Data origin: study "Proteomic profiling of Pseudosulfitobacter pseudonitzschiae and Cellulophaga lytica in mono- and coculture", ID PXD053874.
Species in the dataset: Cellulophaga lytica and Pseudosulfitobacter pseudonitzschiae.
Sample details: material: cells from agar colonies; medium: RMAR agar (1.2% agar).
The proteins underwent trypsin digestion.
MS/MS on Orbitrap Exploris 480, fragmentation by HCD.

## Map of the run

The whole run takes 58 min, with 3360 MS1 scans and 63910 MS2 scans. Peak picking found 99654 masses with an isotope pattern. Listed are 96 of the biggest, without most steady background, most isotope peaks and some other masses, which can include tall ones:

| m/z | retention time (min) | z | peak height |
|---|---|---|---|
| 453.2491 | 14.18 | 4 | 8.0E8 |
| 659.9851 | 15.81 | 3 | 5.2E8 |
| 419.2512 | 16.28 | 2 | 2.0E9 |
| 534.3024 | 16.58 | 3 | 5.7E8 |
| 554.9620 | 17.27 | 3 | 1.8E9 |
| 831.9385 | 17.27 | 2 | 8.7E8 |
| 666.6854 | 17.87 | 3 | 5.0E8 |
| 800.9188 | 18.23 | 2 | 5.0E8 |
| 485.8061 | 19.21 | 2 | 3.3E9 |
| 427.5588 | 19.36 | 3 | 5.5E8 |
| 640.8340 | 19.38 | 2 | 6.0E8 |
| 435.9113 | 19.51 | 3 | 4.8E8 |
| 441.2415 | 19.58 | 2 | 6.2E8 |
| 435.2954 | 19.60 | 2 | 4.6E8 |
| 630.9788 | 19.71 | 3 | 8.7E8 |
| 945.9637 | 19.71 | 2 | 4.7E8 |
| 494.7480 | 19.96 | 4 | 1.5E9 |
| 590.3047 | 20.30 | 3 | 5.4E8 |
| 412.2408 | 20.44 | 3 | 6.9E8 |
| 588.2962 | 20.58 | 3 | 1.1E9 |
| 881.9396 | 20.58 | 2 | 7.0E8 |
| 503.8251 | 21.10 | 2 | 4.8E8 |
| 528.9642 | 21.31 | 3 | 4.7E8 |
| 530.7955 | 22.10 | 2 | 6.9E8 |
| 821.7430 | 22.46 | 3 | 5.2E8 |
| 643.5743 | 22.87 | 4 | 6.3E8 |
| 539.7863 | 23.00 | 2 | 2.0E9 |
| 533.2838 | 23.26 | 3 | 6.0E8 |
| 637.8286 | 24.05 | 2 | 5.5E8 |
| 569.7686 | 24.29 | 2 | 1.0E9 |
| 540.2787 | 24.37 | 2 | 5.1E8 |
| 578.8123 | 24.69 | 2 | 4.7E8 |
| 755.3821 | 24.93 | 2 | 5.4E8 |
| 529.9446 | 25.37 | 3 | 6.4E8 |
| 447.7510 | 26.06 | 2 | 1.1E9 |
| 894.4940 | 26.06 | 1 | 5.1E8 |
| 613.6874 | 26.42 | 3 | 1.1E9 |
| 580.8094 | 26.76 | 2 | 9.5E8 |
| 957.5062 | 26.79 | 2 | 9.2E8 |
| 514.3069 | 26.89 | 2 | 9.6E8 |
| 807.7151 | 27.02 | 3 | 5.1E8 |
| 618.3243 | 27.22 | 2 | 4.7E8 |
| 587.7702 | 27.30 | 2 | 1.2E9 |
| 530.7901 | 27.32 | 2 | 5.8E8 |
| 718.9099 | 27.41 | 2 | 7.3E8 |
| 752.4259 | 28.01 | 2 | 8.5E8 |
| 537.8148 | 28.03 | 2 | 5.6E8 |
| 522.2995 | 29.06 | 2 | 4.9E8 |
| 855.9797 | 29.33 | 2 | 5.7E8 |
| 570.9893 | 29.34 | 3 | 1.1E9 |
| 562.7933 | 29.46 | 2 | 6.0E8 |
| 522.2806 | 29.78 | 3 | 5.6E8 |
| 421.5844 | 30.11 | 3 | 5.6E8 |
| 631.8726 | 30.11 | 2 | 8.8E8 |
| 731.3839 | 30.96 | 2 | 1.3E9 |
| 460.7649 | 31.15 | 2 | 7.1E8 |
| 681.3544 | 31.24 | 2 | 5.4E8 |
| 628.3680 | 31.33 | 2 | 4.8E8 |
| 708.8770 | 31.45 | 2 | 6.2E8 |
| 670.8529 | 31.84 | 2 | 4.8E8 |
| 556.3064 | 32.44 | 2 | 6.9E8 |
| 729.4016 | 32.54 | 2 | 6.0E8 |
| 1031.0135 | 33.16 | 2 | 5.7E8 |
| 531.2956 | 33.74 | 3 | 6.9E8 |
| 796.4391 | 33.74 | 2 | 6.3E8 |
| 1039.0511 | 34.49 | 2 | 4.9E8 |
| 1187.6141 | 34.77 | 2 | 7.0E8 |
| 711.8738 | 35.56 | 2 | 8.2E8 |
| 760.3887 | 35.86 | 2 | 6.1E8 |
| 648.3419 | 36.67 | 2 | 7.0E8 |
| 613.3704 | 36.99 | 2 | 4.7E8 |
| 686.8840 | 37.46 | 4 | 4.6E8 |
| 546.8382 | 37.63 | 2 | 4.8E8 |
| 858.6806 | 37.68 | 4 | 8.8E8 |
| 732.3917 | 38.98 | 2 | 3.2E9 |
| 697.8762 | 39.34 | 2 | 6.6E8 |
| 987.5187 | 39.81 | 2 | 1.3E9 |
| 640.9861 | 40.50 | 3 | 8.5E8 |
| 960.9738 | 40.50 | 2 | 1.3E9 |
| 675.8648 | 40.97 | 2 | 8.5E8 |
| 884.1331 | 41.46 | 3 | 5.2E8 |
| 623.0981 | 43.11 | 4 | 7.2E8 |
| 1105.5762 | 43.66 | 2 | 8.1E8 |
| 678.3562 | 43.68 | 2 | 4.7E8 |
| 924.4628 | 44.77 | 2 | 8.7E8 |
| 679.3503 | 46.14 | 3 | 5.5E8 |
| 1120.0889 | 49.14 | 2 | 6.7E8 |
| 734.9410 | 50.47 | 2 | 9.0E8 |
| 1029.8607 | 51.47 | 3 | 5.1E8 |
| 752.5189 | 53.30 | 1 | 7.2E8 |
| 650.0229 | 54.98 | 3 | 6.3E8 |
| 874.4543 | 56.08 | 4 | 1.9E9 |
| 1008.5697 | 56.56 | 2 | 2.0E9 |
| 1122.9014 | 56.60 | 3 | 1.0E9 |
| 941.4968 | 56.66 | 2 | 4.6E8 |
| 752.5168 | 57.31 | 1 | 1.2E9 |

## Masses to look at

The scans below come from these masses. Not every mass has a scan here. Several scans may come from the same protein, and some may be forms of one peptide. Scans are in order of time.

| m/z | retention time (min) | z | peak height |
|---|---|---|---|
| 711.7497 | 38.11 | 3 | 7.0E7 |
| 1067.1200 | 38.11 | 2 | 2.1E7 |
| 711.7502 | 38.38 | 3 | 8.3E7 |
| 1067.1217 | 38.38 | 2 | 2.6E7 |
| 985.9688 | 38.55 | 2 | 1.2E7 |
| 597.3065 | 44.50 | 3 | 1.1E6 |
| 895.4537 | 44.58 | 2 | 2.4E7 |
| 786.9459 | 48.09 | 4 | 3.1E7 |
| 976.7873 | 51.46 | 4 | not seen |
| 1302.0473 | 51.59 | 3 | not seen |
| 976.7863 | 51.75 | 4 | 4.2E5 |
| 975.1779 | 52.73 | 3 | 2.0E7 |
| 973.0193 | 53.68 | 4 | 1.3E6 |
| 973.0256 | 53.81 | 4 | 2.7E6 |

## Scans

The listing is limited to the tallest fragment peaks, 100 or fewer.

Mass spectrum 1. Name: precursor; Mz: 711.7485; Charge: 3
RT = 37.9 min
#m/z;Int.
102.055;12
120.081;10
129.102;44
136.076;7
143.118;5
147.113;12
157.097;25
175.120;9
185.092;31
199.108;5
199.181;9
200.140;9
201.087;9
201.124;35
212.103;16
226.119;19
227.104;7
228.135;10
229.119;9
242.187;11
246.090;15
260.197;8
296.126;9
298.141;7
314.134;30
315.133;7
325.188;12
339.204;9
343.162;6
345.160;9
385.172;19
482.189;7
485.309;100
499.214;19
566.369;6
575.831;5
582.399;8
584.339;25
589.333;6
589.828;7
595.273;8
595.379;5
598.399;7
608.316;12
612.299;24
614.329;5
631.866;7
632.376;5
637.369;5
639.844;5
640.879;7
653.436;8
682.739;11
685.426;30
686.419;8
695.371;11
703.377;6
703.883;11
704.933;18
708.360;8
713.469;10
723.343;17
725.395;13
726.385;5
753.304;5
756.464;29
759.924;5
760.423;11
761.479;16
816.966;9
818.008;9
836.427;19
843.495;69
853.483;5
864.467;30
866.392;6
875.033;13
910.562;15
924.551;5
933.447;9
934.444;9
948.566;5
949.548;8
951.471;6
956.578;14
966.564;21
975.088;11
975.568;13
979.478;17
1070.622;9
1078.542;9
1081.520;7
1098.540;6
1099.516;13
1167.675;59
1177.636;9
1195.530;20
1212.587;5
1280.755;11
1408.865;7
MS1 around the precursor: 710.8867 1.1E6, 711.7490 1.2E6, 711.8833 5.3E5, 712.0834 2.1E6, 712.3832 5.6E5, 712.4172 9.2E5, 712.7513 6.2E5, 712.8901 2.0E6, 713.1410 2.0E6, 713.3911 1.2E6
Marked peaks:
- 485.309: y4+
- 843.495: y8+
- 1167.675: y11+
- 129.102: y1-H2O+
- 201.124: int IS
- 185.092: b2+
- 685.426: y6+
- 314.134: b3+
- 756.464: y7+
- 584.339: y11++
- 157.097: a2+
- 612.299: b6+
- 966.564: b9+
- 226.119: int PQ
- 499.214: b5+
- 385.172: b4+
- 704.933: y13++
- 761.479: y14++
- 212.103: int PN
- 910.562: y17++
- 956.578: y9+
- 875.033: y16++
- 725.395: b7+
- 102.055: E immonium
- 325.188: int LPN
- 147.113: y1+
- 1280.755: y12+
- 975.088: y18++
- 682.739: y19+++
- 242.187: y2-H2O+
- 228.135: int NI
- 1070.622: y10+
- 296.126: b3-H2O+
- 200.140: int NI-CO
- 339.204: int IPQ
- 201.087: int EA
- 818.008: y15++
- 595.273: b6-NH3+
- 708.360: b7-NH3+
- 949.548: b9-NH3+
- 260.197: y2+
- 298.141: int PEA
- 631.866: y12-H2O++
- 227.104: int PE
- 640.879: y12++
- 482.189: b5-NH3+
- 1408.865: y13+
- 315.133: int EAN
- 598.399: y5+
- 589.333: b11++
- 632.376: y12-NH3++
- 575.831: y11-NH3++
- 199.108: int PE-CO
- 853.483: b8+
- 759.924: b15-NH3++
- 948.566: b9-H2O+
- 637.369: b12-NH3++
Shortlist:
* SPEANIIKLPNISASIPQLK 0.99
Protein: Isocitrate dehydrogenase [NADP] (Celly_0015, F0RFA8)
Probably mixed in: MNVVILDFDDNK, charge 2, m/z 711.85; its peaks: b2+ 246.090, b3+ 345.160, y6+ 753.304, y7+ 866.392, y8+ 979.478, y9+ 1078.542

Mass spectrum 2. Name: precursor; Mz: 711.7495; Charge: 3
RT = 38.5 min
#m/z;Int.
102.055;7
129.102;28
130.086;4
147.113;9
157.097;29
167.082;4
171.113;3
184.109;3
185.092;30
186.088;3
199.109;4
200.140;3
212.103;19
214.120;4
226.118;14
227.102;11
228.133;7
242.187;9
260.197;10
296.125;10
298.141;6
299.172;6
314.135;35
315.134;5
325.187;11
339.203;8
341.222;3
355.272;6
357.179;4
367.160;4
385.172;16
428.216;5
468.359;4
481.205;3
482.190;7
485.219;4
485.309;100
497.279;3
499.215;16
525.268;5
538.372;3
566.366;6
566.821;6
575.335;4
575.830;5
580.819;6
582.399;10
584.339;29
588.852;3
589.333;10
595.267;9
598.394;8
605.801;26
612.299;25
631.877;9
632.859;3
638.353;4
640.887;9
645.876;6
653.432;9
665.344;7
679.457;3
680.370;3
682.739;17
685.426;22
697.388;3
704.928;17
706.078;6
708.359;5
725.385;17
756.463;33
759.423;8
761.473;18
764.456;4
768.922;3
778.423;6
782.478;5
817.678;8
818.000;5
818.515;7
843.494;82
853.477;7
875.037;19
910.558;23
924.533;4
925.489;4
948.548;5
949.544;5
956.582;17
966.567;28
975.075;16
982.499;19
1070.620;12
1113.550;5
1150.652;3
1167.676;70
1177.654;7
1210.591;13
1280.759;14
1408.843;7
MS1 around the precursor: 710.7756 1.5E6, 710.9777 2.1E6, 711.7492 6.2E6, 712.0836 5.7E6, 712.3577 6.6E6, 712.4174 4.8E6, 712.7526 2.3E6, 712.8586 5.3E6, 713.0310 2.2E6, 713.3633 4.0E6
Same precursor as scan 1. Shared peaks include that scan's y12++, y13+, y13++, y14++, y16++, y17++, y18++ and y19+++.
Marked peaks:
- 485.309: y4+
- 843.494: y8+
- 1167.676: y11+
- 314.135: b3+
- 756.463: y7+
- 185.092: b2+
- 157.097: a2+
- 584.339: y11++
- 966.567: b9+
- 129.102: y1-H2O+
- 612.299: b6+
- 910.558: y17++
- 685.426: y6+
- 212.103: int PN
- 875.037: y16++
- 761.473: y14++
- 704.928: y13++
- 682.739: y19+++
- 956.582: y9+
- 725.385: b7+
- 385.172: b4+
- 975.075: y18++
- 499.215: b5+
- 226.118: int PQ
- 1280.759: y12+
- 1070.620: y10+
- 227.102: int PE
- 325.187: int LPN
- 260.197: y2+
- 589.333: b11++
- 296.125: b3-H2O+
- 595.267: b6-NH3+
- 242.187: y2-H2O+
- 640.887: y12++
- 147.113: y1+
- 631.877: y12-H2O++
- 339.203: int IPQ
- 598.394: y5+
- 759.423: b15-H2O++
- 1177.654: b11+
- 228.133: int NI
- 1408.843: y13+
- 102.055: E immonium
- 853.477: b8+
- 482.190: b5-NH3+
- 645.876: b12++
- 298.141: int PEA
- 355.272: int IIK
- 299.172: int ANI
- 706.078: p-NH3+++
- 580.819: b11-NH3++
- 575.830: y11-NH3++
- 708.359: b7-NH3+
- 949.544: b9-NH3+
- 525.268: int PEANI
- 428.216: int EANI
- 948.548: b9-H2O+
- 130.086: y1-NH3+
- 357.179: a4+
- 199.109: int PE-CO
- 167.082: b2-H2O+
- 575.335: y11-H2O++
- 638.353: int PEANII
- 367.160: b4-H2O+
- 200.140: int NI-CO
- 697.388: a7+
- 481.205: b5-H2O+
- 1150.652: y11-NH3+
- 184.109: int PN-CO
- 186.088: int AN
Shortlist:
* SPEANIIKLPNISASIPQLK 0.99
Protein: Isocitrate dehydrogenase [NADP] (Celly_0015, F0RFA8)

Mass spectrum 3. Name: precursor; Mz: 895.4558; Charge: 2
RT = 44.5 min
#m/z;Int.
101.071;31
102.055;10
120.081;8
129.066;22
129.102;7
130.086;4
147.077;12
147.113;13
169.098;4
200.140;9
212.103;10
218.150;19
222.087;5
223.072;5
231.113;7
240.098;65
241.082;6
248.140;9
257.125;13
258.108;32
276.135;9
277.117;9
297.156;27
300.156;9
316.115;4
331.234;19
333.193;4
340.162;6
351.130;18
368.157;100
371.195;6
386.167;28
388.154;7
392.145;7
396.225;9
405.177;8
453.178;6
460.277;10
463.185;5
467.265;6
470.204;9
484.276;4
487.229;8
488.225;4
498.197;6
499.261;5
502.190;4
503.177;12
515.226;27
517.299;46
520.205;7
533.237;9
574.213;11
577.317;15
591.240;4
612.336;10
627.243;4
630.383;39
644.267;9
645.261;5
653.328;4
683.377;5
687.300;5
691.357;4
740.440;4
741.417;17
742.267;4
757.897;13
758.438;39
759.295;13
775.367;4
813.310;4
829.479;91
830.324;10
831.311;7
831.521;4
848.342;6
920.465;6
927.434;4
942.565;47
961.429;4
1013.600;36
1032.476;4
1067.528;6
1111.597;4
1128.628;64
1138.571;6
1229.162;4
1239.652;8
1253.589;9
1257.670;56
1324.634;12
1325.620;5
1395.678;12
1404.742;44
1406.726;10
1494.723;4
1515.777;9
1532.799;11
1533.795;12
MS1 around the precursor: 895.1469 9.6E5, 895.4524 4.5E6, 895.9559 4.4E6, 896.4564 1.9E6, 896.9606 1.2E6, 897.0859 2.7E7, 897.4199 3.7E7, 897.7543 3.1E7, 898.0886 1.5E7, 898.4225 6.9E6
Marked peaks:
- 368.157: b3-H2O+
- 829.479: y8+
- 240.098: b2-H2O+
- 1128.628: y11+
- 1257.670: y12+
- 942.565: y9+
- 517.299: y5+
- 1404.742: y13+
- 758.438: y7+
- 630.383: y6+
- 1013.600: y10+
- 258.108: b2+
- 101.071: Q immonium
- 386.167: b3+
- 515.226: b4-H2O+
- 331.234: y3+
- 218.150: y2+
- 741.417: y7-NH3+
- 147.113: y1+
- 759.295: b6-H2O+
- 757.897: y14-H2O++
- 257.125: int QQ
- 1533.795: y14+ isotope
- 1532.799: y14+
- 102.055: a1+
- 460.277: y4+
- 644.267: b5-H2O+
- 1515.777: y14-NH3+
- 276.135: int QF
- 533.237: b4+
- 248.140: int QF-CO
- 300.156: int DAL
- 277.117: int FE
- 200.140: y2-H2O+
- 405.177: int QFE
- 120.081: F immonium
- 1239.652: y12-H2O+
- 520.205: int QFED
- 129.102: y1-H2O+
- 831.311: b7-NH3+
- 392.145: int FED
- 241.082: b2-NH3+
- 848.342: b7+
- 371.195: int DALA
- 463.185: int FEDA
- 130.086: y1-NH3+
- 1111.597: y11-NH3+
- 961.429: b8+
- 316.115: int EDA
Shortlist:
* EQQFEDALAQLGELAK 0.99
Protein: Isocitrate dehydrogenase [NADP] (Celly_0015, F0RFA8)

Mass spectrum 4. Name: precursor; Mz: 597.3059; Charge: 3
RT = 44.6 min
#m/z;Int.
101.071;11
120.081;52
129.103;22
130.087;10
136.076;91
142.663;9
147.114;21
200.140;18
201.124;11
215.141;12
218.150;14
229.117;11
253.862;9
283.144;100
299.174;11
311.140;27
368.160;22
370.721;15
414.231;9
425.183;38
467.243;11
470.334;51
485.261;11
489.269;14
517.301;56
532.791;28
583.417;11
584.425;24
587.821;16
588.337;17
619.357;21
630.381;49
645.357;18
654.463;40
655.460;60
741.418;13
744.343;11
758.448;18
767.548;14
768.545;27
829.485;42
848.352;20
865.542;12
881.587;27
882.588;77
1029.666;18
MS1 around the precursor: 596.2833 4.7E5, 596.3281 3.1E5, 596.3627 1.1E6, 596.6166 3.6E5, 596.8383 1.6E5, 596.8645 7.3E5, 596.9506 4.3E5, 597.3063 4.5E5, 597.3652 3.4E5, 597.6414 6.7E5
Same neutral mass as scan 3, at another charge and at about the same time. The peaks in common include that scan's b7+, y1+, y2+, y5+, y6+, y7+ and y8+.
Marked peaks:
- 517.301: y5+
- 120.081: F immonium
- 630.381: y6+
- 829.485: y8+
- 368.160: b3-H2O+
- 129.103: y1-H2O+
- 147.114: y1+
- 848.352: b7+
- 200.140: y2-H2O+
- 758.448: y7+
- 370.721: y7-H2O++
- 218.150: y2+
- 741.418: y7-NH3+
- 201.124: y2-NH3+
- 299.174: int QLG
- 101.071: Q immonium
- 130.087: y1-NH3+
Shortlist:
* EQQFEDALAQLGELAK 0.90
Protein: Isocitrate dehydrogenase [NADP] (Celly_0015, F0RFA8)
Probably mixed in: YFNIALPLIK, charge 2, m/z 596.36; its peaks: b2+ 311.140, b3+ 425.183, y4+ 470.334, y6+ 654.463, y7+ 767.548, y8+ 881.587

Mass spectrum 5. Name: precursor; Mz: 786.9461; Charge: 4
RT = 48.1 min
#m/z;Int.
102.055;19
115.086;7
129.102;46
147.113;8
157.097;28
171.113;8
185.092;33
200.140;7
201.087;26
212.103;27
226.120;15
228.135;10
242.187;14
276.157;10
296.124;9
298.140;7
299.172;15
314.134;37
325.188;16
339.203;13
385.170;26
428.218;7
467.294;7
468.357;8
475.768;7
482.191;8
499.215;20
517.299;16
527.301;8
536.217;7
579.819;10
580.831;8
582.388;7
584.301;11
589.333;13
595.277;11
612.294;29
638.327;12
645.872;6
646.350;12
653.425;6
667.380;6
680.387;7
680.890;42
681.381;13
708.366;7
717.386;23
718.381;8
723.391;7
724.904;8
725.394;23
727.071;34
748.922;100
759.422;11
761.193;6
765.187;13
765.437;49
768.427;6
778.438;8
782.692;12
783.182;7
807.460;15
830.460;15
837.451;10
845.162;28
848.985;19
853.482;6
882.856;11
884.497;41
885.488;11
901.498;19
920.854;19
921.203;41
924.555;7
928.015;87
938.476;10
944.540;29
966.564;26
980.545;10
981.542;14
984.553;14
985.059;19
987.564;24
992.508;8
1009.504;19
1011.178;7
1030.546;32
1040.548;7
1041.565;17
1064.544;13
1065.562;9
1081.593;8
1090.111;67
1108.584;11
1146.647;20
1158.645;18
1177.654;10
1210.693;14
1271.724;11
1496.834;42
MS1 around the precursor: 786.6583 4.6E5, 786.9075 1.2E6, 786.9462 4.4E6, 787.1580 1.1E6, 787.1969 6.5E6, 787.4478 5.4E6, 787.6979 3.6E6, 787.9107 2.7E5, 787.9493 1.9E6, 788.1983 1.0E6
Relative to scan 2, this peptide measures about 1011.53 Da heavier. Shared peaks include that scan's b6+, b7+, b8+, b9+, b11+, b11++, b12++ and y1+. Moved by the same mass, divided by the ion's charge: scan 2's y2+ to 1271.724 (y11+ here), y4+ to 1496.834 (y13+ here), y11++ to 1090.111 (y20++ here), y12++ to 1146.647 (y21++ here), y13++ to 1210.693 (y22++ here).
Marked peaks:
- 748.922: y13++
- 928.015: y17++
- 1090.111: y20++
- 129.102: y1-H2O+
- 1496.834: y13+
- 680.890: b13-NH3++
- 884.497: y16++
- 314.134: b3+
- 727.071: y20+++
- 185.092: b2+
- 1030.546: y9+
- 612.294: b6+
- 944.540: y26+++
- 845.162: y23+++
- 157.097: a2+
- 212.103: int PN
- 385.170: b4+
- 966.564: b9+
- 201.087: int EA
- 987.564: y27+++
- 717.386: y6+
- 725.394: b7+
- 1146.647: y21++
- 499.215: b5+
- 848.985: y15++
- 901.498: y8+
- 102.055: E immonium
- 985.059: b19-H2O++
- 920.854: y25+++
- 1158.645: y10+
- 1041.565: y19++
- 325.188: int LPN
- 517.299: y4+
- 226.120: int PQ
- 830.460: y7+
- 299.172: int ANI
- 807.460: y22+++
- 242.187: int IK
- 1210.693: y22++
- 984.553: y18++
- 339.203: int IPQ
- 765.187: y28++++
- 589.333: b11++
- 782.692: p-NH3++++
- 646.350: y5+
- 595.277: b6-NH3+
- 1271.724: y11+
- 759.422: b15-H2O++
- 882.856: y24+++
- 584.301: a6+
- 579.819: y10++
- 276.157: y2+
- 1177.654: b11+
- 228.135: int NI
- 296.124: b3-H2O+
- 1081.593: y20-NH3++
- 147.113: y1+
- 482.191: b5-NH3+
- 724.904: b14++
- 468.357: int IIKL
- 428.218: int EANI
- 298.140: int PEA
- 680.387: b13-H2O++
- 200.140: int NI-CO
- 708.366: b7-NH3+
- 645.872: b12++
- 853.482: b8+
- 768.427: b15++
- 667.380: int PQLKEA
Shortlist:
* SPEANIIKLPNISASIPQLKEAIAELQEK 0.99
Protein: Isocitrate dehydrogenase [NADP] (Celly_0015, F0RFA8)

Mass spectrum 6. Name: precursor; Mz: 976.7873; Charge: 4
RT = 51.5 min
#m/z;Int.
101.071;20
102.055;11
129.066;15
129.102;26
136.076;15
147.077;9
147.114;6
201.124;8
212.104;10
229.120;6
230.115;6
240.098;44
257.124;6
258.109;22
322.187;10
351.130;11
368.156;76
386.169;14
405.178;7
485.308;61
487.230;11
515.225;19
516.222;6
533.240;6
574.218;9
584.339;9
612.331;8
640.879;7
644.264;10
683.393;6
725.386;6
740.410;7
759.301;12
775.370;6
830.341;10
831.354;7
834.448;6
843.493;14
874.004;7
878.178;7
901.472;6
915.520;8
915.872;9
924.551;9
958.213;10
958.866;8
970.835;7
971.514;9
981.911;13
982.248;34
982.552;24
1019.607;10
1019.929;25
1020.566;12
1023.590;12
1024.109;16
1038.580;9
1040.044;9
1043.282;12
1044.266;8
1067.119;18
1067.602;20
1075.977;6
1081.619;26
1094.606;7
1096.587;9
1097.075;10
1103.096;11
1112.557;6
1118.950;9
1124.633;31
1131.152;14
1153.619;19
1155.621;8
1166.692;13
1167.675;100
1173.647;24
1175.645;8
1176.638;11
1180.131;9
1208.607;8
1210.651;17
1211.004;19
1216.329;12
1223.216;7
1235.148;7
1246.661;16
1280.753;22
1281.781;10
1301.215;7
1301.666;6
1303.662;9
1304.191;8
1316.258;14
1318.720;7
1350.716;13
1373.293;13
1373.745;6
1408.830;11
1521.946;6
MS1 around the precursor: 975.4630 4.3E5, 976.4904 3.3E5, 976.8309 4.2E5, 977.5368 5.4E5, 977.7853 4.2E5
Relative to scan 2, the neutral mass is about 1770.89 Da heavier. Shared peaks include that scan's y1+, y4+, y8+, y11+, y11++, y12+, y12++ and y13+.
Marked peaks:
- 1167.675: y11+
- 368.156: b3-H2O+
- 485.308: y4+
- 240.098: b2-H2O+
- 982.248: y28+++ isotope
- 1124.633: y32+++
- 1081.619: y31+++
- 129.102: y1-H2O+
- 1173.647: y33+++
- 258.109: b2+
- 1280.753: y12+
- 101.071: Q immonium
- 515.225: b4-H2O+
- 1067.119: y20++
- 386.169: b3+
- 843.493: y8+
- 1131.152: y21++
- 1316.258: y25++
- 981.911: y28+++
- 1166.692: y22++
- 1023.590: y19++
- 1216.329: y34+++
- 1043.282: y30+++
- 759.301: b6-H2O+
- 1408.830: y13+
- 102.055: a1+
- 1019.607: y29+++
- 644.264: b5-H2O+
- 958.213: y27+++
- 212.104: int PN
- 830.341: b7-H2O+
- 1303.662: b24-H2O++
- 584.339: y11++
- 1304.191: b24-NH3++
- 915.520: y26+++
- 201.124: int IS
- 1223.216: y23++
- 640.879: y12++
- 405.178: int QFE
- 257.124: int QQ
- 533.240: b4+
- 1521.946: y14+
- 230.115: a2+
- 147.114: y1+
Shortlist:
* EQQFEDALAQLGELAKSPEANIIKLPNISASIPQLK 0.99
Protein: Isocitrate dehydrogenase [NADP] (Celly_0015, F0RFA8)

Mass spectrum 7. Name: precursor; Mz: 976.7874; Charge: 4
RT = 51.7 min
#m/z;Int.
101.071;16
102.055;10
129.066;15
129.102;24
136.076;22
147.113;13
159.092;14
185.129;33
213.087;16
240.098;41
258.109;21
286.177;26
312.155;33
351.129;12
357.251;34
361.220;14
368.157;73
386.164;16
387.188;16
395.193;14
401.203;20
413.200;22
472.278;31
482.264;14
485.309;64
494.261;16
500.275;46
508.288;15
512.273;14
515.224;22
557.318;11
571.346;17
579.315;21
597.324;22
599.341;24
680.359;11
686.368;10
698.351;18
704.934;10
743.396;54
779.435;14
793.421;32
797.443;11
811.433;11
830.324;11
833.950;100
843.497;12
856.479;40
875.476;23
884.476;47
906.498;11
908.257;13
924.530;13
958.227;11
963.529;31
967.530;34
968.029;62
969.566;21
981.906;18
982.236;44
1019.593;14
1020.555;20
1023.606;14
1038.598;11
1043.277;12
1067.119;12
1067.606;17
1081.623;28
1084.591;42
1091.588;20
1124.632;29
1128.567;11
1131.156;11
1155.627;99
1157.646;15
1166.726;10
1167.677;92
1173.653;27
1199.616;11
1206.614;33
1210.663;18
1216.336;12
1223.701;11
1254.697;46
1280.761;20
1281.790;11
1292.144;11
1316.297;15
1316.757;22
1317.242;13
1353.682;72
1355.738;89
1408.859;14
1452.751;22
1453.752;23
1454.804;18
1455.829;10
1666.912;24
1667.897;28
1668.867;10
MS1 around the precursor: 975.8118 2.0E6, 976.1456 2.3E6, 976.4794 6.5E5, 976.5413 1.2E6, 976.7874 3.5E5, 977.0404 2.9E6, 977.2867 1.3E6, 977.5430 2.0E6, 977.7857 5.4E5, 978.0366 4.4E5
Same precursor as scan 6 and at about the same time. Shared peaks include that scan's y27+++, y28+++, y29+++, y30+++, y31+++, y32+++, y33+++ and y34+++.
Marked peaks:
- 1167.677: y11+
- 368.157: b3-H2O+
- 485.309: y4+
- 982.236: y28+++ isotope
- 240.098: b2-H2O+
- 1124.632: y32+++
- 1081.623: y31+++
- 1173.653: y33+++
- 129.102: y1-H2O+
- 515.224: b4-H2O+
- 258.109: b2+
- 1280.761: y12+
- 981.906: y28+++
- 101.071: Q immonium
- 386.164: b3+
- 1023.606: y19++
- 1019.593: y29+++
- 1408.859: y13+
- 147.113: y1+
- 1216.336: y34+++
- 1043.277: y30+++
- 843.497: y8+
- 1067.119: y20++
- 830.324: b7-H2O+
- 1131.156: y21++
- 958.227: y27+++
- 704.934: y13++
- 102.055: a1+
Shortlist:
* EQQFEDALAQLGELAKSPEANIIKLPNISASIPQLK 0.90
Protein: Isocitrate dehydrogenase [NADP] (Celly_0015, F0RFA8)
Probably mixed in: VSAELVFDQGLGDIFSVR, charge 2, m/z 976.52; its peaks: y3+ 361.220, b4+ 387.188, b5+ 500.275, y4+ 508.288, b6+ 599.341, y7+ 793.421, y9+ 963.529, y10+ 1091.588, y11+ 1206.614, y12+ 1353.682, y13+ 1452.751

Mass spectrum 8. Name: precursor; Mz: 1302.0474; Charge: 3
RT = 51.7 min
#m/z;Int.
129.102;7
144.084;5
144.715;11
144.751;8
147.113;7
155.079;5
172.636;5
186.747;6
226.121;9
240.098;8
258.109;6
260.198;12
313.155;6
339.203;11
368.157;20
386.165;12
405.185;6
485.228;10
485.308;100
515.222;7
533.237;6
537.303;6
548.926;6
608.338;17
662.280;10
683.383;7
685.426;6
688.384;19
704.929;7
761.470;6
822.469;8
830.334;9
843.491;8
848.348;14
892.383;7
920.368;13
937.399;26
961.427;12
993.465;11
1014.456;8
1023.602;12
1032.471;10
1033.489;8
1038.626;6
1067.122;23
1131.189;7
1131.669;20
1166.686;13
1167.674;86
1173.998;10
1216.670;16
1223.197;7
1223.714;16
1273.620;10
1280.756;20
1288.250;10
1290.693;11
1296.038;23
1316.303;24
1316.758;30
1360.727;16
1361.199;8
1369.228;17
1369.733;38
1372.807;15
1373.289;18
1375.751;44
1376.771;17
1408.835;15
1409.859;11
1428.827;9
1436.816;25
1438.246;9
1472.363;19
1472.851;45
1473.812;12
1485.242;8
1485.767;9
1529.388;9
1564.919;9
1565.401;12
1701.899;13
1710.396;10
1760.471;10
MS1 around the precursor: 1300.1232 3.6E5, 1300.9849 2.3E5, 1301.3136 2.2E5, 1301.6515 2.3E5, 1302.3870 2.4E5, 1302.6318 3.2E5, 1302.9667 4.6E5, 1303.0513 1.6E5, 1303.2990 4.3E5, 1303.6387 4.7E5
The same neutral mass as scan 7, in a different charge state and at about the same time. Recurring here: that scan's y4+, y8+, y11+, y12+, y13+, y13++, y19++ and y20++.
Marked peaks:
- 485.308: y4+
- 1167.674: y11+
- 1369.733: b25++ isotope
- 1436.816: y27++
- 1067.122: y20++
- 1296.038: p-H2O+++
- 368.157: b3-H2O+
- 1280.756: y12+
- 1472.363: y28++
- 1369.228: b25++
- 1360.727: b25-NH3++
- 1372.807: y26++
- 1408.835: y13+
- 848.348: b7+
- 1166.686: y22++
- 1701.899: b32-NH3++
- 386.165: b3+
- 260.198: y2+
- 961.427: b8+
- 1023.602: y19++
- 339.203: int IPQ
- 1710.396: b32++
- 1273.620: b11+
- 1032.471: b9+
- 662.280: b5+
- 830.334: b7-H2O+
- 226.121: int PQ
- 1014.456: b9-H2O+
- 240.098: b2-H2O+
- 843.491: y8+
- 515.222: b4-H2O+
- 129.102: y1-H2O+
- 704.929: y13++
- 147.113: y1+
- 685.426: y6+
- 533.237: b4+
- 761.470: y14++
- 258.109: b2+
Shortlist:
* EQQFEDALAQLGELAKSPEANIIKLPNISASIPQLK 0.99
Protein: Isocitrate dehydrogenase [NADP] (Celly_0015, F0RFA8)

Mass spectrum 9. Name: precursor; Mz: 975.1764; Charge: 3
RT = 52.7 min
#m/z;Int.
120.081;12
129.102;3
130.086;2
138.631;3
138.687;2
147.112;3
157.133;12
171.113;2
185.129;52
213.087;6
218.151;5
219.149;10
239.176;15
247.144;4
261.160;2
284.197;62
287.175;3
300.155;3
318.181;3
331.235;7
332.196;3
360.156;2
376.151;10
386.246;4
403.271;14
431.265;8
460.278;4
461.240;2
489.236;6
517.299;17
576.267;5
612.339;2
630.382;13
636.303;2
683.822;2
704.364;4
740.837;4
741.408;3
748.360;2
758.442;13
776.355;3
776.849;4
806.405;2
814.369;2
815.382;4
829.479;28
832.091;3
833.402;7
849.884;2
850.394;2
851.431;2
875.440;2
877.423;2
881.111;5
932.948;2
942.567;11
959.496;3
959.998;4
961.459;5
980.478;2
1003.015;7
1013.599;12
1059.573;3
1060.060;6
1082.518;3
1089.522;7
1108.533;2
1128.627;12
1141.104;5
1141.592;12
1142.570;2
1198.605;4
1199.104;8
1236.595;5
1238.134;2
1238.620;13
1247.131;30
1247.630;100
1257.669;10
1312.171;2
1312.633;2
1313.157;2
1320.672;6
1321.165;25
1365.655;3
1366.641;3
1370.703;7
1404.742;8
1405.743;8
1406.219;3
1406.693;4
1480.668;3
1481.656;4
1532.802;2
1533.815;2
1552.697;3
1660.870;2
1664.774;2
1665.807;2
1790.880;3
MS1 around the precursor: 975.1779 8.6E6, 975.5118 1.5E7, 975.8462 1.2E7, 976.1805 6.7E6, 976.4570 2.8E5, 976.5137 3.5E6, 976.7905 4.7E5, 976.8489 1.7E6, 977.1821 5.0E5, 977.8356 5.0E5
Against scan 3, the neutral mass is about 1133.61 Da heavier. Shared peaks include that scan's y7+, y8+, y9+, y10+, y11+, y12+, y13+ and y14+.
Marked peaks:
- 284.197: b3+
- 185.129: b2+
- 1247.131: y22++
- 829.479: y8+
- 517.299: y5+
- 403.271: a4+
- 1238.620: y22-NH3++
- 758.442: y7+
- 630.382: y6+
- 120.081: F immonium
- 1013.599: y10+
- 1128.627: y11+
- 157.133: a2+
- 942.567: y9+
- 219.149: int VF-CO
- 1257.669: y12+
- 376.151: int PDY
- 1405.743: y13+ isotope
- 431.265: b4+
- 1199.104: y21++ isotope
- 1404.742: y13+
- 331.235: y3+
- 1003.015: y18++
- 489.236: int PDYL
- 1320.672: y23++
- 213.087: int PD
- 1141.104: y20++
- 576.267: int PDYLS
- 218.151: y2+
- 704.364: int PDYLSK
- 247.144: int VF
- 1198.605: y21++
- 460.278: y4+
- 959.998: y17++ isotope
- 741.408: y7-NH3+
- 318.181: int AVF
- 147.112: y1+
- 1059.573: y19++
- 959.496: y17++
- 129.102: y1-H2O+
- 300.155: int DAL
- 1238.134: y22-H2O++
- 1533.815: y14+ isotope
- 1532.802: y14+
- 1660.870: y15+
- 806.405: b7+
- 171.113: int AV
- 130.086: y1-NH3+
- 360.156: int FPD
Shortlist:
* LAVFPDYLSKEQQFEDALAQLGELAK 0.99
Protein: Isocitrate dehydrogenase [NADP] (Celly_0015, F0RFA8)

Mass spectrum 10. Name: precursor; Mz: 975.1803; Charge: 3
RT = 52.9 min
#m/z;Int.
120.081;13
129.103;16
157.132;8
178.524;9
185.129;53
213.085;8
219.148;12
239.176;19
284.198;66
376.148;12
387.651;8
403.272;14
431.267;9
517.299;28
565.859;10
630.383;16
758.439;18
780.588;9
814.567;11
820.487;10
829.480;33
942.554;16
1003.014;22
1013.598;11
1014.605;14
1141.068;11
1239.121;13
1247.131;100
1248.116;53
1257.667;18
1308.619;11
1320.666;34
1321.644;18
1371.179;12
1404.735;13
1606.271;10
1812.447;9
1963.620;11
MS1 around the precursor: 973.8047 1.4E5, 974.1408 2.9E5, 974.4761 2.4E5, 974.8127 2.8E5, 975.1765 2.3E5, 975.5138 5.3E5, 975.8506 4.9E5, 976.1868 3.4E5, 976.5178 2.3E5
Same precursor as scan 9 and at about the same time. Recurring here: scan 9's y8+, y9+, y10+, y12+, y13+, y18++, y22++ and y23++.
Marked peaks:
- 1247.131: y22++
- 284.198: b3+
- 185.129: b2+
- 1320.666: y23++
- 829.480: y8+
- 517.299: y5+
- 1003.014: y18++
- 1257.667: y12+
- 758.439: y7+
- 129.103: y1-H2O+
- 942.554: y9+
- 630.383: y6+
- 403.272: a4+
- 120.081: F immonium
- 1404.735: y13+
- 376.148: int PDY
- 1013.598: y10+
- 431.267: b4+
- 157.132: a2+
- 213.085: int PD
Shortlist:
* LAVFPDYLSKEQQFEDALAQLGELAK 0.99
Protein: Isocitrate dehydrogenase [NADP] (Celly_0015, F0RFA8)

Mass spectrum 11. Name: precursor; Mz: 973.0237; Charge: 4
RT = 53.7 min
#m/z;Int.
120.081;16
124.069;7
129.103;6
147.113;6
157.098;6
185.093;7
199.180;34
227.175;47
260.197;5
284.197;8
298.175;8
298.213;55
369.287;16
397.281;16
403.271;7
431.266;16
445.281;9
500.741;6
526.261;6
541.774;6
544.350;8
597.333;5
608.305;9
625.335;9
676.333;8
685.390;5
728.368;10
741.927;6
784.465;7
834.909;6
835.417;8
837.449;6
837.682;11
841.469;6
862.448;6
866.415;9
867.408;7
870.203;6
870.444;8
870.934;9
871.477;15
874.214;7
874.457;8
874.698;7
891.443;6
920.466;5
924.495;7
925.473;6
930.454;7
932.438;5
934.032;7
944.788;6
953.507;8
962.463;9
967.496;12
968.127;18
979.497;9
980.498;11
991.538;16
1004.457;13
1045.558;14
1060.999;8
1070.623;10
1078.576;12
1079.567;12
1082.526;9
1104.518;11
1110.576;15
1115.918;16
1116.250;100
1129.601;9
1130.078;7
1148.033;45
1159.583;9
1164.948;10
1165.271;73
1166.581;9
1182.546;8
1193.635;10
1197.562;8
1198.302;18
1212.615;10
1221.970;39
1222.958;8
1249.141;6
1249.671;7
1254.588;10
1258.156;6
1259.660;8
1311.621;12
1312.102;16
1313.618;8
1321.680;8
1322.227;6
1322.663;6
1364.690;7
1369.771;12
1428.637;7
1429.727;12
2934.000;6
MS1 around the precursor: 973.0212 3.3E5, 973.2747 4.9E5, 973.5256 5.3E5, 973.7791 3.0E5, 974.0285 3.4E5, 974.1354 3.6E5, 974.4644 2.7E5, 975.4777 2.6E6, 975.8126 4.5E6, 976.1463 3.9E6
Marked peaks:
- 298.213: b3+
- 227.175: b2+
- 199.180: a2+
- 431.266: int LAVF
- 120.081: F immonium
- 1115.918: y30+++
- 397.281: b4+
- 369.287: a4+
- 871.477: y8+
- 1369.771: y13+
- 1070.623: y10+
- 1164.948: y31+++
- 1321.680: y24++
- 544.350: b5+
- 284.197: int LAV
- 784.465: y7+
- 129.103: y1-H2O+
- 741.927: y14++
- 841.469: y16++
- 147.113: y1+
- 260.197: y2+
- 685.390: y13++
Shortlist:
* ILAVFPDYLSKEQQFEDALAQLGELAKSPEANIIK 0.90
Protein: Isocitrate dehydrogenase [NADP] (Celly_0015, F0RFA8)
Probably mixed in: SPLNNVSSLTSMFLDMYQSKIDDEGK, charge 3, m/z 973.80; its peaks: b2+ 185.093, b3+ 298.175, b5+ 526.261, b6+ 625.335, y8+ 891.443, y12+ 1428.637

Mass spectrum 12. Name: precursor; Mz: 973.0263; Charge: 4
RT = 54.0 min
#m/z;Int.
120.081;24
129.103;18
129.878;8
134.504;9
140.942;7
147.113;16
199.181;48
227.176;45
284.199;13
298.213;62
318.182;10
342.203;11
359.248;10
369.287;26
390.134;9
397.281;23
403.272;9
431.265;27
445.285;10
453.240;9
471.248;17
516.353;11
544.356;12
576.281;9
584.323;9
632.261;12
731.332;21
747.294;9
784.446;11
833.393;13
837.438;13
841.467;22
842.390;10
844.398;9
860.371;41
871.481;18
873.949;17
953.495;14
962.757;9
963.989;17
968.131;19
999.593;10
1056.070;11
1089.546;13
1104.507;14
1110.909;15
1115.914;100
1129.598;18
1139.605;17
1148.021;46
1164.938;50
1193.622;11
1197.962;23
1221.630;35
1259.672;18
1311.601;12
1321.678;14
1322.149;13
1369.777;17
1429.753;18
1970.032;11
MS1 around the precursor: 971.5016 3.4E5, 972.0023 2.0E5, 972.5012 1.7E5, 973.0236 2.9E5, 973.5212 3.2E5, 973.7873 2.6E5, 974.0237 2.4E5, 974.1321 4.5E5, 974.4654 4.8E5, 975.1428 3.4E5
The same precursor as scan 11 and at about the same time. Recurring here: that scan's b5+, y1+, y8+, y13+, y16++, y24++, y30+++ and y31+++.
Marked peaks:
- 1115.914: y30+++
- 298.213: b3+
- 1164.938: y31+++
- 199.181: a2+
- 227.176: b2+
- 1221.630: y33+++
- 431.265: int LAVF
- 369.287: a4+
- 120.081: F immonium
- 1197.962: y32+++
- 397.281: b4+
- 841.467: y16++
- 871.481: y8+
- 129.103: y1-H2O+
- 1369.777: y13+
- 147.113: y1+
- 1321.678: y24++
- 284.199: int LAV
- 544.356: b5+
- 516.353: a5+
- 784.446: y7+
- 999.593: y9+
- 318.182: int AVF
Shortlist:
* ILAVFPDYLSKEQQFEDALAQLGELAKSPEANIIK 0.90
Protein: Isocitrate dehydrogenase [NADP] (Celly_0015, F0RFA8)

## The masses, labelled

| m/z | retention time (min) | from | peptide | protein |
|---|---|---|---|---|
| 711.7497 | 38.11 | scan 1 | SPEANIIKLPNISASIPQLK | Isocitrate dehydrogenase [NADP] (F0RFA8) |
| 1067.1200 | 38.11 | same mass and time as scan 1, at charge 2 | SPEANIIKLPNISASIPQLK | Isocitrate dehydrogenase [NADP] (F0RFA8) |
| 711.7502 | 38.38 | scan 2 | SPEANIIKLPNISASIPQLK | Isocitrate dehydrogenase [NADP] (F0RFA8) |
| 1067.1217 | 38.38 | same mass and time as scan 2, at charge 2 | SPEANIIKLPNISASIPQLK | Isocitrate dehydrogenase [NADP] (F0RFA8) |
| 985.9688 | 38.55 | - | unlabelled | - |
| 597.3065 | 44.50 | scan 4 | EQQFEDALAQLGELAK | Isocitrate dehydrogenase [NADP] (F0RFA8) |
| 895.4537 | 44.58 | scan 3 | EQQFEDALAQLGELAK | Isocitrate dehydrogenase [NADP] (F0RFA8) |
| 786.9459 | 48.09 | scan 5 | SPEANIIKLPNISASIPQLKEAIAELQEK | Isocitrate dehydrogenase [NADP] (F0RFA8) |
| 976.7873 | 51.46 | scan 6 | EQQFEDALAQLGELAKSPEANIIKLPNISASIPQLK | Isocitrate dehydrogenase [NADP] (F0RFA8) |
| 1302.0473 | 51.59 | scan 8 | EQQFEDALAQLGELAKSPEANIIKLPNISASIPQLK | Isocitrate dehydrogenase [NADP] (F0RFA8) |
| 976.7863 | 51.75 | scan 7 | EQQFEDALAQLGELAKSPEANIIKLPNISASIPQLK | Isocitrate dehydrogenase [NADP] (F0RFA8) |
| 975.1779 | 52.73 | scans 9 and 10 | LAVFPDYLSKEQQFEDALAQLGELAK | Isocitrate dehydrogenase [NADP] (F0RFA8) |
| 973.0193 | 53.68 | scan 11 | ILAVFPDYLSKEQQFEDALAQLGELAKSPEANIIK | Isocitrate dehydrogenase [NADP] (F0RFA8) |
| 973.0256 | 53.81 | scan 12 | ILAVFPDYLSKEQQFEDALAQLGELAKSPEANIIK | Isocitrate dehydrogenase [NADP] (F0RFA8) |

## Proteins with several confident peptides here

- Scans 1, 2, 3, 4, 5, 6, 7, 8, 9, 10, 11 and 12: 6 peptides of Isocitrate dehydrogenase [NADP] (Celly_0015, F0RFA8). These scans cover residues 46-101 of its 736 residues.